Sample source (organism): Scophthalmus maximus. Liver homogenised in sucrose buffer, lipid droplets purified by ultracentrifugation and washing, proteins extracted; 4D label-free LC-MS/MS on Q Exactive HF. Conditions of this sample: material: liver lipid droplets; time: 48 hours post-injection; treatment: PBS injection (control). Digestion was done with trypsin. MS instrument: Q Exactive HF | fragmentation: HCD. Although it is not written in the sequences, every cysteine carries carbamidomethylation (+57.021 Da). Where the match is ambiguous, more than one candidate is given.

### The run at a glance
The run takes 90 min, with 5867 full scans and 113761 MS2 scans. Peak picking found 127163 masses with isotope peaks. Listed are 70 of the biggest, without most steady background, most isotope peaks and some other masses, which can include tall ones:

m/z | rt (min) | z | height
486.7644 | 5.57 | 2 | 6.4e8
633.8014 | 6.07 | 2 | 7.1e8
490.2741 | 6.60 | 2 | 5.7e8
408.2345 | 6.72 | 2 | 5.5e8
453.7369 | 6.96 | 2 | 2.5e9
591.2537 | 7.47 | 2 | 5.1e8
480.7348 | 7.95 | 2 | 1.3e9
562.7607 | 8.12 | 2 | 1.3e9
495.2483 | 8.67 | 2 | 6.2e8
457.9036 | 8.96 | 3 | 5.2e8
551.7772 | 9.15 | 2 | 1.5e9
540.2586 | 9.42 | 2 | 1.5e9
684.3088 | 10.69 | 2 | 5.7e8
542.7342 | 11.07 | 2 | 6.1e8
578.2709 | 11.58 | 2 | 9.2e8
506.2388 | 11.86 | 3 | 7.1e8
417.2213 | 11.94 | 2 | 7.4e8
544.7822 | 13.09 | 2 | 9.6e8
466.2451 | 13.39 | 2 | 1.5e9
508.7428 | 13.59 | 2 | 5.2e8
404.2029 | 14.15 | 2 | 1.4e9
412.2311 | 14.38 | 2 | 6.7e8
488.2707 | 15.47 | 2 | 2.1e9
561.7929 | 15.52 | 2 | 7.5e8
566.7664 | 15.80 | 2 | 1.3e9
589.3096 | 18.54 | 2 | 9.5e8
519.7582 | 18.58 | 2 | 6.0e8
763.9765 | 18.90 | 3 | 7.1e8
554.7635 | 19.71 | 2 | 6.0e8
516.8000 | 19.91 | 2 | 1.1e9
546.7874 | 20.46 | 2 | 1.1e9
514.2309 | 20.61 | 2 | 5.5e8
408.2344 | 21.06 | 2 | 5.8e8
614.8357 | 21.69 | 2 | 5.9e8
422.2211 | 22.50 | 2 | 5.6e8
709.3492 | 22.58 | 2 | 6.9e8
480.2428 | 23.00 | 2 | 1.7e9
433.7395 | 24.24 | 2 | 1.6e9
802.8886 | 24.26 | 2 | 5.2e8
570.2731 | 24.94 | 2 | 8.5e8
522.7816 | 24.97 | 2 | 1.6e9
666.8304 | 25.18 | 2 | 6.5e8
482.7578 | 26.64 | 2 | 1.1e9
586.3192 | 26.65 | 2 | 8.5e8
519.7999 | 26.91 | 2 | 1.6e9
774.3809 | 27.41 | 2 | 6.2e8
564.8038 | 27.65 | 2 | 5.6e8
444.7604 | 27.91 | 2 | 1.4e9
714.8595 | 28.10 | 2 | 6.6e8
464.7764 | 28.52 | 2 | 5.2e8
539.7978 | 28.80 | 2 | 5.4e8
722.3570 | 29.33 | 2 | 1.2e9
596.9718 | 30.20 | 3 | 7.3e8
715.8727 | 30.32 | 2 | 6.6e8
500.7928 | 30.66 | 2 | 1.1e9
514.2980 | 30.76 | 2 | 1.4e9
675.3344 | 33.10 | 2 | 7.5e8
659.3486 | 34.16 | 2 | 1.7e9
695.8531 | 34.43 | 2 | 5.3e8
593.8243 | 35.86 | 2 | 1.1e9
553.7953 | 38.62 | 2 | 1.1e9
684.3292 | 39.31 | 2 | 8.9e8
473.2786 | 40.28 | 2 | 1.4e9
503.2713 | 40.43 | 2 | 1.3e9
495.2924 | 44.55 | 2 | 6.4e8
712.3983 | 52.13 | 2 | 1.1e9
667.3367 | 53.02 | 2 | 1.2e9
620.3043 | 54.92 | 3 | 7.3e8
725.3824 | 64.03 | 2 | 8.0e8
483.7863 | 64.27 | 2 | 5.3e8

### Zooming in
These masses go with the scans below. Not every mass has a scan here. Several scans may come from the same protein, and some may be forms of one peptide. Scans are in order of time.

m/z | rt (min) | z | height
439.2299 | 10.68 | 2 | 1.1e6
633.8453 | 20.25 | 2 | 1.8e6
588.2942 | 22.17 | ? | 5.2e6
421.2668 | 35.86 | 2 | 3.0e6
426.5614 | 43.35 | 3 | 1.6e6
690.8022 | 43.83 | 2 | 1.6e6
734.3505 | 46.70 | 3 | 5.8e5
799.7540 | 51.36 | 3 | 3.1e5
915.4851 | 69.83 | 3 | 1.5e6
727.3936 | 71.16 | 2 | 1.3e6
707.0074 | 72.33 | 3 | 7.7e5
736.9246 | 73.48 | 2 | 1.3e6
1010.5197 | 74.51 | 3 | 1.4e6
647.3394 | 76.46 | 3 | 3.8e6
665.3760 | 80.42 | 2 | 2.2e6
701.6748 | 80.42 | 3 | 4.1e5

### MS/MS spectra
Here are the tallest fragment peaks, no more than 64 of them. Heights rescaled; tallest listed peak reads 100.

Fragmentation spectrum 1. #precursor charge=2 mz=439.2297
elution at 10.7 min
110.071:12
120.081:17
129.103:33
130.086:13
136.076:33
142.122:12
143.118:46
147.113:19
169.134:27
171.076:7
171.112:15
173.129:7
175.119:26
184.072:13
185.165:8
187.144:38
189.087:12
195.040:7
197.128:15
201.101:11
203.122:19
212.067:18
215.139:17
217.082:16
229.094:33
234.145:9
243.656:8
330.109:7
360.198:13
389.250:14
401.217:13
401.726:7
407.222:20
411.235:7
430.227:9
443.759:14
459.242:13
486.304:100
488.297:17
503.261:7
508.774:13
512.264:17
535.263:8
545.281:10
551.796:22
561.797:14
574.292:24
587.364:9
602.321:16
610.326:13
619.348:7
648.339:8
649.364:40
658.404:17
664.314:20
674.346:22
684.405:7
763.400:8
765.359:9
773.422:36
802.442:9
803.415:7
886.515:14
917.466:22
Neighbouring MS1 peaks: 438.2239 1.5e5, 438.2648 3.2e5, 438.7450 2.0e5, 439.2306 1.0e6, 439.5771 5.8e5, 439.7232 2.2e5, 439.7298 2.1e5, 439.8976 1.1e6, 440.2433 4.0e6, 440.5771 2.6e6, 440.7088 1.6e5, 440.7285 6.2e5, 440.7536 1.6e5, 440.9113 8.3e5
Fragment assignments:
175.119,y1 +R
389.250,y3 +TI
486.304,y4 +P
243.656,y4²⁺
649.364,y5 +Y
229.094,b2 +NN
212.067,b2-NH3
201.101,a2
430.227,parent-H2O²⁺
136.076,imm Y
Likeliest peptide: NNYPTIR - 99%
Source protein: Vacuolar protein sorting-associated protein 33A (vps33a, A0A8D3C533)
Probable second peptide in the scan: LTSEIDAVKGQR, charge 3, m/z 439.58; its peaks: b2 215.139, y3 360.198, y4 488.297, y5 587.364, y6 658.404, y7 773.422, y8 886.515

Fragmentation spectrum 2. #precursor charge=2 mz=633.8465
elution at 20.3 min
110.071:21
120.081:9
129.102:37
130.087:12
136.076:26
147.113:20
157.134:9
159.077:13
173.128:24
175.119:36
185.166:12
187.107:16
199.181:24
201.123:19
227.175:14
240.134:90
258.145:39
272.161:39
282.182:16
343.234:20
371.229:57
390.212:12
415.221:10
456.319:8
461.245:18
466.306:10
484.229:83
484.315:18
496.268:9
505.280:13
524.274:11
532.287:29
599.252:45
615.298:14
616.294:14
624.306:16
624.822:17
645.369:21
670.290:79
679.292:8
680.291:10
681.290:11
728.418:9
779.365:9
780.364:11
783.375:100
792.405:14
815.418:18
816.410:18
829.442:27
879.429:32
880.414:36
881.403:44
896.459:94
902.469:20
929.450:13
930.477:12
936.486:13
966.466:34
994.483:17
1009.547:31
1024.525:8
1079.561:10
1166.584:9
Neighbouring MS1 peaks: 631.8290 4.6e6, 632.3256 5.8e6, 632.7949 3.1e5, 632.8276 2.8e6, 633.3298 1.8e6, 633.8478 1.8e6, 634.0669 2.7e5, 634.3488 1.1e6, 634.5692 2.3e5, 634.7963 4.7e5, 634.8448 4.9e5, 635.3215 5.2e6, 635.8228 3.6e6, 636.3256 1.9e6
Fragment assignments:
175.119,y1 +R
783.375,y6
896.459,y7 +L
1009.547,y8 +L
505.280,y8²⁺
258.145,b2 +KE
371.229,b3 +L
484.315,b4 +L
879.429,y7-NH3
496.268,y8-H2O²⁺
240.134,b2-H2O
466.306,b4-H2O
343.234,a3
456.319,a4
120.081,imm F
Likeliest peptide: KELLTLCFSR - 50%
Source protein: ELYS-like domain-containing protein (SMAX5B_000330, A0A2U9CL63), if the peptide is right

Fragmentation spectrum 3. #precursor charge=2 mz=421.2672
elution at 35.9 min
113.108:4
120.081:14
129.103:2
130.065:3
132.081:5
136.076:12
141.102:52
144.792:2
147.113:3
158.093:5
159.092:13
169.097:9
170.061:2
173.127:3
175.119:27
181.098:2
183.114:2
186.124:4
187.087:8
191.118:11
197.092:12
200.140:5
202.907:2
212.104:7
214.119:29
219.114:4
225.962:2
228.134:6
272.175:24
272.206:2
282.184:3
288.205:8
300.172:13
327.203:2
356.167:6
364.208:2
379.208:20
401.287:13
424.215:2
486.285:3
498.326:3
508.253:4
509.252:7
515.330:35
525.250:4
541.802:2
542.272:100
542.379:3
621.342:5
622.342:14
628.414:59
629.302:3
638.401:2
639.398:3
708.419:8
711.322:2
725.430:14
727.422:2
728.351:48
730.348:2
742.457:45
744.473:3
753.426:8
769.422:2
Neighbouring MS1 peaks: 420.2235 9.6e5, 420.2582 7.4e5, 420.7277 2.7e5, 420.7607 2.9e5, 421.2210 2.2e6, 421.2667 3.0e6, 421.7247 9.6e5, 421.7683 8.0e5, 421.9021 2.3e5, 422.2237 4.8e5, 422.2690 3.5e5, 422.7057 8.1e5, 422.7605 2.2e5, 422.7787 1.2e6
Fragment assignments:
175.119,y1 +R
288.205,y2 +L
401.287,y3 +I
515.330,y4 +N
628.414,y5 +L
742.457,y6 +N
214.119,b2 +VN
327.203,b3 +L
158.093,y1-NH3
725.430,y6-NH3
197.092,b2-NH3
424.215,b4-NH3
186.124,a2
Likeliest peptide: VNLNILR - 99%
Source protein: Vacuolar protein sorting-associated protein 33A (vps33a, A0A8D3C533)

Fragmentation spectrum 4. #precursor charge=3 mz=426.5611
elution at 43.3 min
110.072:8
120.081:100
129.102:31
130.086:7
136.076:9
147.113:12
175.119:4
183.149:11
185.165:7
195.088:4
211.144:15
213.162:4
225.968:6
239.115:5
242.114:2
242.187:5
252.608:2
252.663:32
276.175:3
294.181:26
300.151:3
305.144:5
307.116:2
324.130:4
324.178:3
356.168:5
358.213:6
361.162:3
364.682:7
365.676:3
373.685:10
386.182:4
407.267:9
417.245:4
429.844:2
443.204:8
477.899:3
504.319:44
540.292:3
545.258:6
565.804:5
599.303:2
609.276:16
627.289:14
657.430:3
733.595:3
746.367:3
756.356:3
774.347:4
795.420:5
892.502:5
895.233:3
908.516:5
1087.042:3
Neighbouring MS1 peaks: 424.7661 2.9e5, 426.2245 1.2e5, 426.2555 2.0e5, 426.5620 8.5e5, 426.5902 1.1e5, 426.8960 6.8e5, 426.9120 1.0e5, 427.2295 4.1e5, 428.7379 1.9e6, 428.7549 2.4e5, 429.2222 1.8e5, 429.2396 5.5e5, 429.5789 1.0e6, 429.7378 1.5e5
Fragment assignments:
147.113,y1 +K
294.181,y2 +F
407.267,y3 +L
504.319,y4 +P
252.663,y4²⁺
892.502,y8
565.804,y10²⁺ +TH
386.182,b3 +FTH
443.204,b4 +G
627.289,b6 +PS
129.102,y1-H2O
130.086,y1-NH3
609.276,b6-H2O
305.144,b6-H2O²⁺
183.149,internal PL-CO
195.088,internal HG
211.144,internal PL
239.115,internal TH
242.114,internal GPS
358.213,internal FPL
110.072,imm H
120.081,imm F
Likeliest peptide: FTHGPSFPLFK - 99%
Source protein: Phosphatidylinositol 3,4,5-trisphosphate-dependent Rac exchanger 2 protein (SMAX5B_002653, A0A2U9C0U9)

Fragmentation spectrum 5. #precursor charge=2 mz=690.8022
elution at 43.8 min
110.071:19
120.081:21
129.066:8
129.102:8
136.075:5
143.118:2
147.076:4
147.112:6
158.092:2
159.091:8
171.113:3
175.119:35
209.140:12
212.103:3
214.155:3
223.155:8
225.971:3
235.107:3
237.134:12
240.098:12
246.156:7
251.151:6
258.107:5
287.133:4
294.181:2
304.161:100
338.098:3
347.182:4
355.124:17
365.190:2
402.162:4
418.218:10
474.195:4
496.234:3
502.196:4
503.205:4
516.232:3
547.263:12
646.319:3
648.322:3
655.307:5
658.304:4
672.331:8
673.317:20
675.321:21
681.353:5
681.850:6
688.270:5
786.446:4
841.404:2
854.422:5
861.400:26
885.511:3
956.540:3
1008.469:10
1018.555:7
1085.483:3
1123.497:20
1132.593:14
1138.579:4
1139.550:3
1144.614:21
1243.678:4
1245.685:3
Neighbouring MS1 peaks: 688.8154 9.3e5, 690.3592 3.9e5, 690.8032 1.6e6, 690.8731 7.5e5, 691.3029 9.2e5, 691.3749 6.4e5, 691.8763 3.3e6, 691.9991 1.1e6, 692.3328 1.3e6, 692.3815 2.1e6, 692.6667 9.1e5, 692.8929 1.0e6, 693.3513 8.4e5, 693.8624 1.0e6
Fragment assignments:
175.119,y1 +R
418.218,y3 +GW
547.263,y4 +E
675.321,y5 +Q
861.400,y6 +W
1008.469,y7 +F
1123.497,y8 +D
258.107,b2 +EQ
158.092,y1-NH3
240.098,b2-H2O
355.124,b3-H2O
502.196,b4-H2O
688.270,b5-H2O
120.081,imm F
159.091,imm W
Likeliest peptide: EQDFWQEGWR - 99%
Source protein: Presequence protease, mitochondrial (pitrm1, A0A8D3A0U8)
Probable second peptide in the scan: HVGMAVAGLLADAR, charge 2, m/z 690.88; its peaks: b2 237.134, y2 246.156, b5 496.234, y8 786.446, y9 885.511, y12 1144.614, y13 1243.678

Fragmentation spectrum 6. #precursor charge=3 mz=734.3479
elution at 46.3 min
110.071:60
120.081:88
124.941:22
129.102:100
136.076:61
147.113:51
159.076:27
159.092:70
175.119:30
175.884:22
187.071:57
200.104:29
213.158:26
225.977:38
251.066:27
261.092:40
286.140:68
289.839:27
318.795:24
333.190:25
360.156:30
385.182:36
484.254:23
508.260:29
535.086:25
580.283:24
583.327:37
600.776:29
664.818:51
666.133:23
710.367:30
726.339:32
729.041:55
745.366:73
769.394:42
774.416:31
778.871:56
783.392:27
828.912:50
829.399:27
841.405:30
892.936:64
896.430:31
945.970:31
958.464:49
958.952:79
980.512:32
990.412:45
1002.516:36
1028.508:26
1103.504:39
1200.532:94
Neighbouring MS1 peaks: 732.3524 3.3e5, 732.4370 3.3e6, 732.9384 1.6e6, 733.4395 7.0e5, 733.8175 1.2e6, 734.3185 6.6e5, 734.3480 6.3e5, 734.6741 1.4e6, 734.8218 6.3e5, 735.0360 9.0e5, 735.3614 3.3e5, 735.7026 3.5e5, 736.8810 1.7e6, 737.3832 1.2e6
Fragment assignments:
147.113,y1 +K
333.190,y2 +W
745.366,y5 +PEW
1200.532,y9
600.776,y9²⁺
664.818,y10²⁺ +K
778.871,y12²⁺ +VE
892.936,y14²⁺ +EV
958.464,y15²⁺ +M
187.071,b2 +GE
286.140,b3 +V
129.102,y1-H2O
726.339,b7-H2O
159.076,a2
159.092,imm W
Likeliest peptide: GEVMEVVEKPENDPEWWK - 99%
Source protein: Cytoplasmic protein (F2P81_019139, A0A6A4SBL6)

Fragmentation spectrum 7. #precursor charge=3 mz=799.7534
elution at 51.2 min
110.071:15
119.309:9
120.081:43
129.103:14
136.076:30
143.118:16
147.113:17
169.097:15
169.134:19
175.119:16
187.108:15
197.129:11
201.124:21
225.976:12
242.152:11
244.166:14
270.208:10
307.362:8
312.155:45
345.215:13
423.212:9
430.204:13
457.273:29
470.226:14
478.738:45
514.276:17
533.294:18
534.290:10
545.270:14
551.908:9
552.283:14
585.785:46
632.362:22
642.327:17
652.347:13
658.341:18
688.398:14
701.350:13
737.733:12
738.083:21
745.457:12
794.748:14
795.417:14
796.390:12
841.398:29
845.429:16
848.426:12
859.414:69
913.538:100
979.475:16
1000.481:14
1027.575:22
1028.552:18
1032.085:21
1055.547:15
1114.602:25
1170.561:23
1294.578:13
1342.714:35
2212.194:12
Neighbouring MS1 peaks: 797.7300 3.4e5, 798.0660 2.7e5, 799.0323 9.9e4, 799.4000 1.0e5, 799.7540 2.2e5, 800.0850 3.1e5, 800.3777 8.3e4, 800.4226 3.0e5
Fragment assignments:
147.113,y1 +K
244.166,y2 +P
345.215,y3 +T
533.294,y5 +ST
632.362,y6 +V
913.538,y9 +PAI
457.273,y9²⁺
1027.575,y10 +N
1114.602,y11 +S
1342.714,y13 +DL
658.341,b5
859.414,b7 +SN
478.738,b8²⁺ +P
1055.547,b9 +V
1170.561,b10 +D
585.785,b10²⁺
642.327,b11²⁺ +L
129.103,y1-H2O
795.417,b7-CH4SO
841.398,b7-H2O
470.226,b8-NH3²⁺
169.097,internal PA
169.134,internal PV-CO
187.108,internal VS
197.129,internal PV
201.124,internal LS
312.155,internal PVD
110.071,imm H
120.081,imm F
Likeliest peptide: FLHM(ox)LSNPVDLSNPAIVSTTPK - 99%
Source protein: Phosphatidylinositol 3,4,5-trisphosphate-dependent Rac exchanger 2 protein (SMAX5B_002653, A0A2U9C0U9)

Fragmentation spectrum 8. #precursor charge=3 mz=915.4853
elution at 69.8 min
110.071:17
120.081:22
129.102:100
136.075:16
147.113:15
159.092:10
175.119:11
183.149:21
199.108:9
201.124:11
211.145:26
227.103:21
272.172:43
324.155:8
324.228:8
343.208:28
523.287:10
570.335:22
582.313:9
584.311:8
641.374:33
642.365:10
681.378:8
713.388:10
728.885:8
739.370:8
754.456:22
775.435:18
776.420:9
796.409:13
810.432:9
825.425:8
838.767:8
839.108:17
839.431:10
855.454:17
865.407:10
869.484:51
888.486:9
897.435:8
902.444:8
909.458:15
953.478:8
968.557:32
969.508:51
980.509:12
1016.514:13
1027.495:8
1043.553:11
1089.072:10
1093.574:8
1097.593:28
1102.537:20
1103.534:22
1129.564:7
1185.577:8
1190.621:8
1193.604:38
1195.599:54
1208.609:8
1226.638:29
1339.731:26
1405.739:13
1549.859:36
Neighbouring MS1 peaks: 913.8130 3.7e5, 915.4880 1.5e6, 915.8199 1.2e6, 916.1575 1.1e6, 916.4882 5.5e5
Fragment assignments:
175.119,y1 +R
272.172,y2 +P
343.208,y3 +A
570.335,y5 +NL
641.374,y6 +A
754.456,y7 +L
869.484,y8 +D
968.557,y9 +V
1097.593,y10 +E
1226.638,y11 +E
1339.731,y12 +I
1549.859,y14 +PI
775.435,y14²⁺
888.486,y16²⁺ +PE
713.388,b6
855.454,b8 +AA
969.508,b9 +N
1195.599,b11 +PE
1405.739,b13 +PI
211.145,b2-NH3
1043.553,b19-H2O²⁺
199.108,internal PE-CO
227.103,internal PE
324.155,internal PEP
324.228,internal PII
582.313,internal PIIEE
681.378,internal PIIEEV
Likeliest peptide: VKDQLEAANPEPIIEEVDLANLAPR - 99%
Source protein: Coiled-coil domain-containing protein 12 (F2P81_001874, A0A6A4TJE8)

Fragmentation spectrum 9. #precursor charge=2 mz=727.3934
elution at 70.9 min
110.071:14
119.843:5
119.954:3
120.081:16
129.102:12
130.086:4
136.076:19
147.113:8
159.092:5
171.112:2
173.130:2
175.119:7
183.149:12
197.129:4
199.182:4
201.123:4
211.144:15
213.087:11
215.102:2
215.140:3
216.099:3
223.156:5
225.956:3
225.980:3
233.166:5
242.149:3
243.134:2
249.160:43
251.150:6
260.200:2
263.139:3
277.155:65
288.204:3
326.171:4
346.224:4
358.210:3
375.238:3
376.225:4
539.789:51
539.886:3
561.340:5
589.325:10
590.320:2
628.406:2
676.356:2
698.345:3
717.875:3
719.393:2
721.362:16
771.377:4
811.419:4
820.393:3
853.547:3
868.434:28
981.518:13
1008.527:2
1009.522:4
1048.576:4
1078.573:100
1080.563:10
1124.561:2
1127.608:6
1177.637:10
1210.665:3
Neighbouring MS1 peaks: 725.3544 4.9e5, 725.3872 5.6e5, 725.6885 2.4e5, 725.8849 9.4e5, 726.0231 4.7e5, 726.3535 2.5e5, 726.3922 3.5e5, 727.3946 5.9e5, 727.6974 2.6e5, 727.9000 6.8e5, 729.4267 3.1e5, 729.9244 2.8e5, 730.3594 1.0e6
Fragment assignments:
175.119,y1 +R
375.238,y3 +VT
561.340,y5 +SV
721.362,y6 +C
868.434,y7 +F
981.518,y8 +L
1078.573,y9 +P
539.789,y9²⁺
1177.637,y10 +V
589.325,y10²⁺
277.155,b2 +LY
376.225,b3 +V
358.210,b3-H2O
249.160,a2
173.130,internal VT-CO
183.149,internal PL-CO
197.129,internal VP
201.123,internal VT
211.144,internal PL
263.139,internal YV
120.081,imm F
136.076,imm Y
Likeliest peptide: LYVPLFCSVVTR - 90%
Source protein: Presequence protease, mitochondrial (pitrm1, A0A8D3A0U8)

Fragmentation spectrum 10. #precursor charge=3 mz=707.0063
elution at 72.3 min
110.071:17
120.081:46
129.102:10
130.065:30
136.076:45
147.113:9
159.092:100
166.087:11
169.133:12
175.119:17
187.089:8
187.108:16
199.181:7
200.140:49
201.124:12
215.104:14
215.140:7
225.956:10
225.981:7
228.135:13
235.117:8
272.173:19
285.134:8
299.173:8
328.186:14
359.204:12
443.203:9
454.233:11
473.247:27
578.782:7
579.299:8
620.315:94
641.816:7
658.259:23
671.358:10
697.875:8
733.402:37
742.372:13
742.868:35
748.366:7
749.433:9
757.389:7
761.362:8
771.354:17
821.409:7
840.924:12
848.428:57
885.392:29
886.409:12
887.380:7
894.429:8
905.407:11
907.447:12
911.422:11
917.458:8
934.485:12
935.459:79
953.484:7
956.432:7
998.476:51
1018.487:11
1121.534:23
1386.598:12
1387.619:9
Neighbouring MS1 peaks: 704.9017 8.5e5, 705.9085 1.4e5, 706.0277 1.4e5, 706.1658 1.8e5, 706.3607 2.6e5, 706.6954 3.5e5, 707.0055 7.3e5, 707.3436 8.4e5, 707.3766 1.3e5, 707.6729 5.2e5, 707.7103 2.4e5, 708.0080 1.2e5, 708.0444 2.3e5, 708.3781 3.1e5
Fragment assignments:
175.119,y1 +R
272.173,y2 +P
359.204,y3 +S
473.247,y4 +N
620.315,y5 +F
733.402,y6 +I
848.428,y7 +D
935.459,y8 +S
1121.534,y9 +W
228.135,b2 +NL
885.392,b7
443.203,b7²⁺
998.476,b8 +L
200.140,a2
771.354,internal PHM(ox)FEL
110.071,imm H
120.081,imm F
159.092,imm W
Likeliest peptide: NLPHM(ox)FELWSDIFNSPR - 99%
Source protein: Presequence protease, mitochondrial (pitrm1, A0A8D3A0U8)

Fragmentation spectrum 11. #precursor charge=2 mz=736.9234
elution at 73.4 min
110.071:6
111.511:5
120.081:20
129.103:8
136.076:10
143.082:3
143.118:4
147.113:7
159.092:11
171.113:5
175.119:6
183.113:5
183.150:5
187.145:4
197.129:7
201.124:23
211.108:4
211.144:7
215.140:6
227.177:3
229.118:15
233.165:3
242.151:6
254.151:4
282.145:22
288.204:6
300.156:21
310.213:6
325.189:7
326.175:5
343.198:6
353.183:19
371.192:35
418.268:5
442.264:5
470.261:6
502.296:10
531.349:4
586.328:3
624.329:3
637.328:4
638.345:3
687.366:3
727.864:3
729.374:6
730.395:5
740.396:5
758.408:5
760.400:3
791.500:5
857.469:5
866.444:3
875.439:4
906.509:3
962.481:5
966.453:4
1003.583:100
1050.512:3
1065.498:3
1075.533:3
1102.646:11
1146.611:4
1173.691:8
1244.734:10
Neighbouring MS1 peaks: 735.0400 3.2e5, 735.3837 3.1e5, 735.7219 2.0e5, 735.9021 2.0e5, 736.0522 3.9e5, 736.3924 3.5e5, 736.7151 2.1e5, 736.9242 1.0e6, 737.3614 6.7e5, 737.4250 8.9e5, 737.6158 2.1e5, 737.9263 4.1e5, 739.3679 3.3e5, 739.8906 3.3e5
Fragment assignments:
147.113,y1 +K
418.268,y4 +TAV
531.349,y5 +L
791.500,y7 +LF
1003.583,y9 +PD
502.296,y9²⁺
1102.646,y10 +V
1173.691,y11 +A
1244.734,y12 +A
229.118,b2 +EV
300.156,b3 +A
371.192,b4 +A
470.261,b5 +V
129.103,y1-H2O
211.108,b2-H2O
282.145,b3-H2O
353.183,b4-H2O
201.124,a2
343.198,a4
442.264,a5
143.082,internal AA
143.118,internal VA-CO
171.113,internal VA
187.145,internal LT-CO
197.129,internal VP
215.140,internal LT
242.151,internal VAA
586.328,internal PDLFL
120.081,imm F
Likeliest peptide: EVAAVPDLFLTAVK - 99%
Source protein: Presequence protease, mitochondrial (pitrm1, A0A8D3A0U8)

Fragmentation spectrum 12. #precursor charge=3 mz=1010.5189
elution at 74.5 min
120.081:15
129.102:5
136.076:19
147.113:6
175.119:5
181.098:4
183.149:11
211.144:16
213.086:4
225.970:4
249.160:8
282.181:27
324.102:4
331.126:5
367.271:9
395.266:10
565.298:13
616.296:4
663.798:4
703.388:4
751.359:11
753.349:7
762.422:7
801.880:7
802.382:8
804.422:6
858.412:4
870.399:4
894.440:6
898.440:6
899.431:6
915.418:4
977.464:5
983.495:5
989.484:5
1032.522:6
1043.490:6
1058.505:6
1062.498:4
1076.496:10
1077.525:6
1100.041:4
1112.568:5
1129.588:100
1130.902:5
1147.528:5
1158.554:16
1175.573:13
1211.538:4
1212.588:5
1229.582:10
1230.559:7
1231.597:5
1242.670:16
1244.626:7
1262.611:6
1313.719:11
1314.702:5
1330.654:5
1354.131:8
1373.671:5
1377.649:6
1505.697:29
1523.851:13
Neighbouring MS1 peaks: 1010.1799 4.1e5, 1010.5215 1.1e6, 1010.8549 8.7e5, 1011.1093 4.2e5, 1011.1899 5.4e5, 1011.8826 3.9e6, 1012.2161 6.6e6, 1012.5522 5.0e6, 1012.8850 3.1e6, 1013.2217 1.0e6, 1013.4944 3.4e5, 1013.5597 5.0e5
Fragment assignments:
147.113,y1 +K
703.388,y5
804.422,y6 +T
1032.522,y8 +DL
1129.588,y9 +P
565.298,y9²⁺
1242.670,y10 +I
1313.719,y11 +A
1523.851,y13 +PL
762.422,y13²⁺
1076.496,b9
1175.573,b10 +V
1262.611,b11 +S
1505.697,b14 +GGE
753.349,b14²⁺
801.880,b15²⁺ +P
858.412,b16²⁺ +L
129.102,y1-H2O
1112.568,y9-NH3
1058.505,b9-H2O
249.160,a2
183.149,internal PL-CO
211.144,internal PL
213.086,internal PD
282.181,internal PLA
331.126,internal SGGE
395.266,internal PLAI
136.076,imm Y
802.382,b15²⁺ M+1
Likeliest peptide: LYPDHTYSVVSGGEPLAIPDLTWEQLK isolated at M+1 - 90%
Source protein: Presequence protease, mitochondrial (pitrm1, A0A8D3A0U8)

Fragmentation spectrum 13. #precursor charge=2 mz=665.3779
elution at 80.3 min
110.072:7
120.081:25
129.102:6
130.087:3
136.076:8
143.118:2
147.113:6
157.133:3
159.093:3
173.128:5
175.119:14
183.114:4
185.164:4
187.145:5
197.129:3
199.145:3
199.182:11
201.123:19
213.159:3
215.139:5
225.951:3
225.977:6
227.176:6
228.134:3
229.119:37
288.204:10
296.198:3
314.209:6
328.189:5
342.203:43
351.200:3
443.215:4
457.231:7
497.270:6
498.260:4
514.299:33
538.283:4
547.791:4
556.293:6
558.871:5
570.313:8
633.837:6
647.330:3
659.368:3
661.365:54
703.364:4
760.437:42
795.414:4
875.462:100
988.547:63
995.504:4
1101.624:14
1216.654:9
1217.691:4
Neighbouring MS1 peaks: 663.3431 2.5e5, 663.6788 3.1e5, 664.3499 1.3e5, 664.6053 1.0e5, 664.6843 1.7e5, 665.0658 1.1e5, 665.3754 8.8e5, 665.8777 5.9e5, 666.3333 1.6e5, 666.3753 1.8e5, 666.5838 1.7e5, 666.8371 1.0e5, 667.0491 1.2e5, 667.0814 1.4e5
Fragment assignments:
175.119,y1 +R
288.204,y2 +I
514.299,y4 +PE
661.365,y5 +F
760.437,y6 +V
875.462,y7 +D
988.547,y8 +L
1101.624,y9 +I
1216.654,y10 +D
229.119,b2 +LD
342.203,b3 +I
570.313,b5 +LD
497.270,y4-NH3
201.123,a2
314.209,a3
199.182,internal IL-CO
227.176,internal IL
328.189,internal LDV
457.231,internal DILD
120.081,imm F
Likeliest peptide: LDILDVFPEIR - 99%
Source protein: Adenylosuccinate synthetase isozyme 2 (ADSS2, A0A8D3D7T5)

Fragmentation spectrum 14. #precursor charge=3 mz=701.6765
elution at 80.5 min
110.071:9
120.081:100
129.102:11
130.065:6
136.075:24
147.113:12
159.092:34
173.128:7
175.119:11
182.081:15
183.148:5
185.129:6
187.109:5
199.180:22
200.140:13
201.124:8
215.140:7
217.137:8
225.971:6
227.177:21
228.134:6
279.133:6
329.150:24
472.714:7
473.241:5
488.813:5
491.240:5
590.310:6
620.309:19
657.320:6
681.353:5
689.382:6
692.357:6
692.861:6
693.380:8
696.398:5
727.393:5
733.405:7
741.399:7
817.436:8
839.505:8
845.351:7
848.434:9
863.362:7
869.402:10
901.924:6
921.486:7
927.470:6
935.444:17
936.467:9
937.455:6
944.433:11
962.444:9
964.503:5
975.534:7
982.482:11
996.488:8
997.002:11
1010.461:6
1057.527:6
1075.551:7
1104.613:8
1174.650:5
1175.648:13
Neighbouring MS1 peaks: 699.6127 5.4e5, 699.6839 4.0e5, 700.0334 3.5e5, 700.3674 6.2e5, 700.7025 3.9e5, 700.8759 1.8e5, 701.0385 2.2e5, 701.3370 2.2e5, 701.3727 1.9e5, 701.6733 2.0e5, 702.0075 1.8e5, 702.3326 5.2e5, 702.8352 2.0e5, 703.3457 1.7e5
Relative to scan 10, the neutral mass is about 15.99 Da lighter. Recurring here: that scan's b2, y1, y4, y5, y6, y7 and y8. Moved by the same mass: that scan's b7 to 869.402, b8 to 982.482.
Fragment assignments:
175.119,y1 +R
473.241,y4 +NSP
620.309,y5 +F
733.405,y6 +I
848.434,y7 +D
935.444,y8 +S
228.134,b2 +NL
869.402,b7
982.482,b8 +L
200.140,a2
110.071,imm H
120.081,imm F
159.092,imm W
Likeliest peptide: NLPHMFELWSDIFNSPR - 99%
Source protein: Presequence protease, mitochondrial (pitrm1, A0A8D3A0U8)

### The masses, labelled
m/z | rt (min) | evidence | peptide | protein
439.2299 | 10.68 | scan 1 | NNYPTIR | vps33a
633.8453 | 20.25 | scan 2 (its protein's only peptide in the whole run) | KELLTLCFSR (only a guess) | ELYS-like domain-containing protein (A0A2U9CL63), if the peptide is right (rests on one peptide)
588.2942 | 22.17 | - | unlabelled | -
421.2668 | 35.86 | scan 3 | VNLNILR | vps33a
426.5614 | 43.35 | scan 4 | FTHGPSFPLFK | Phosphatidylinositol 3,4,5-trisphosphate-dependent Rac exchanger 2 protein (A0A2U9C0U9)
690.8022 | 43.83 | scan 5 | EQDFWQEGWR | pitrm1
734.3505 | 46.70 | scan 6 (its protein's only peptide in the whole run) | GEVMEVVEKPENDPEWWK | Cytoplasmic protein (A0A6A4SBL6) (rests on one peptide)
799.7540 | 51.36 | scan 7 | FLHM(ox)LSNPVDLSNPAIVSTTPK | Phosphatidylinositol 3,4,5-trisphosphate-dependent Rac exchanger 2 protein (A0A2U9C0U9)
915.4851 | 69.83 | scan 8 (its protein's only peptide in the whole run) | VKDQLEAANPEPIIEEVDLANLAPR | Coiled-coil domain-containing protein 12 (A0A6A4TJE8) (rests on one peptide)
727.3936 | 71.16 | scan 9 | LYVPLFCSVVTR | pitrm1
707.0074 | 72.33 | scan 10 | NLPHM(ox)FELWSDIFNSPR | pitrm1
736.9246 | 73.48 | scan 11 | EVAAVPDLFLTAVK | pitrm1
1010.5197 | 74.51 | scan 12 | LYPDHTYSVVSGGEPLAIPDLTWEQLK isolated at M+1 | pitrm1
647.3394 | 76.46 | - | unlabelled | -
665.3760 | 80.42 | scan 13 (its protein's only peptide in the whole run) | LDILDVFPEIR | ADSS2 (rests on one peptide)
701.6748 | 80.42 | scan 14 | NLPHMFELWSDIFNSPR | pitrm1

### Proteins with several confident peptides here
- Scans 1 and 3: 2 peptides of Vacuolar protein sorting-associated protein 33A (vps33a, A0A8D3C533). These scans cover residues 10-16 and 461-467 of its 620 residues.
- Scans 4 and 7: 2 peptides of Phosphatidylinositol 3,4,5-trisphosphate-dependent Rac exchanger 2 protein (SMAX5B_002653, A0A2U9C0U9). These scans cover residues 249-259 and 284-305 of its 3088 residues.
- Scans 5, 9, 10, 11, 12 and 14: 5 peptides of Presequence protease, mitochondrial (pitrm1, A0A8D3A0U8). These scans cover residues 48-61, 169-178, 220-246, 607-618 and 670-686 of its 1041 residues.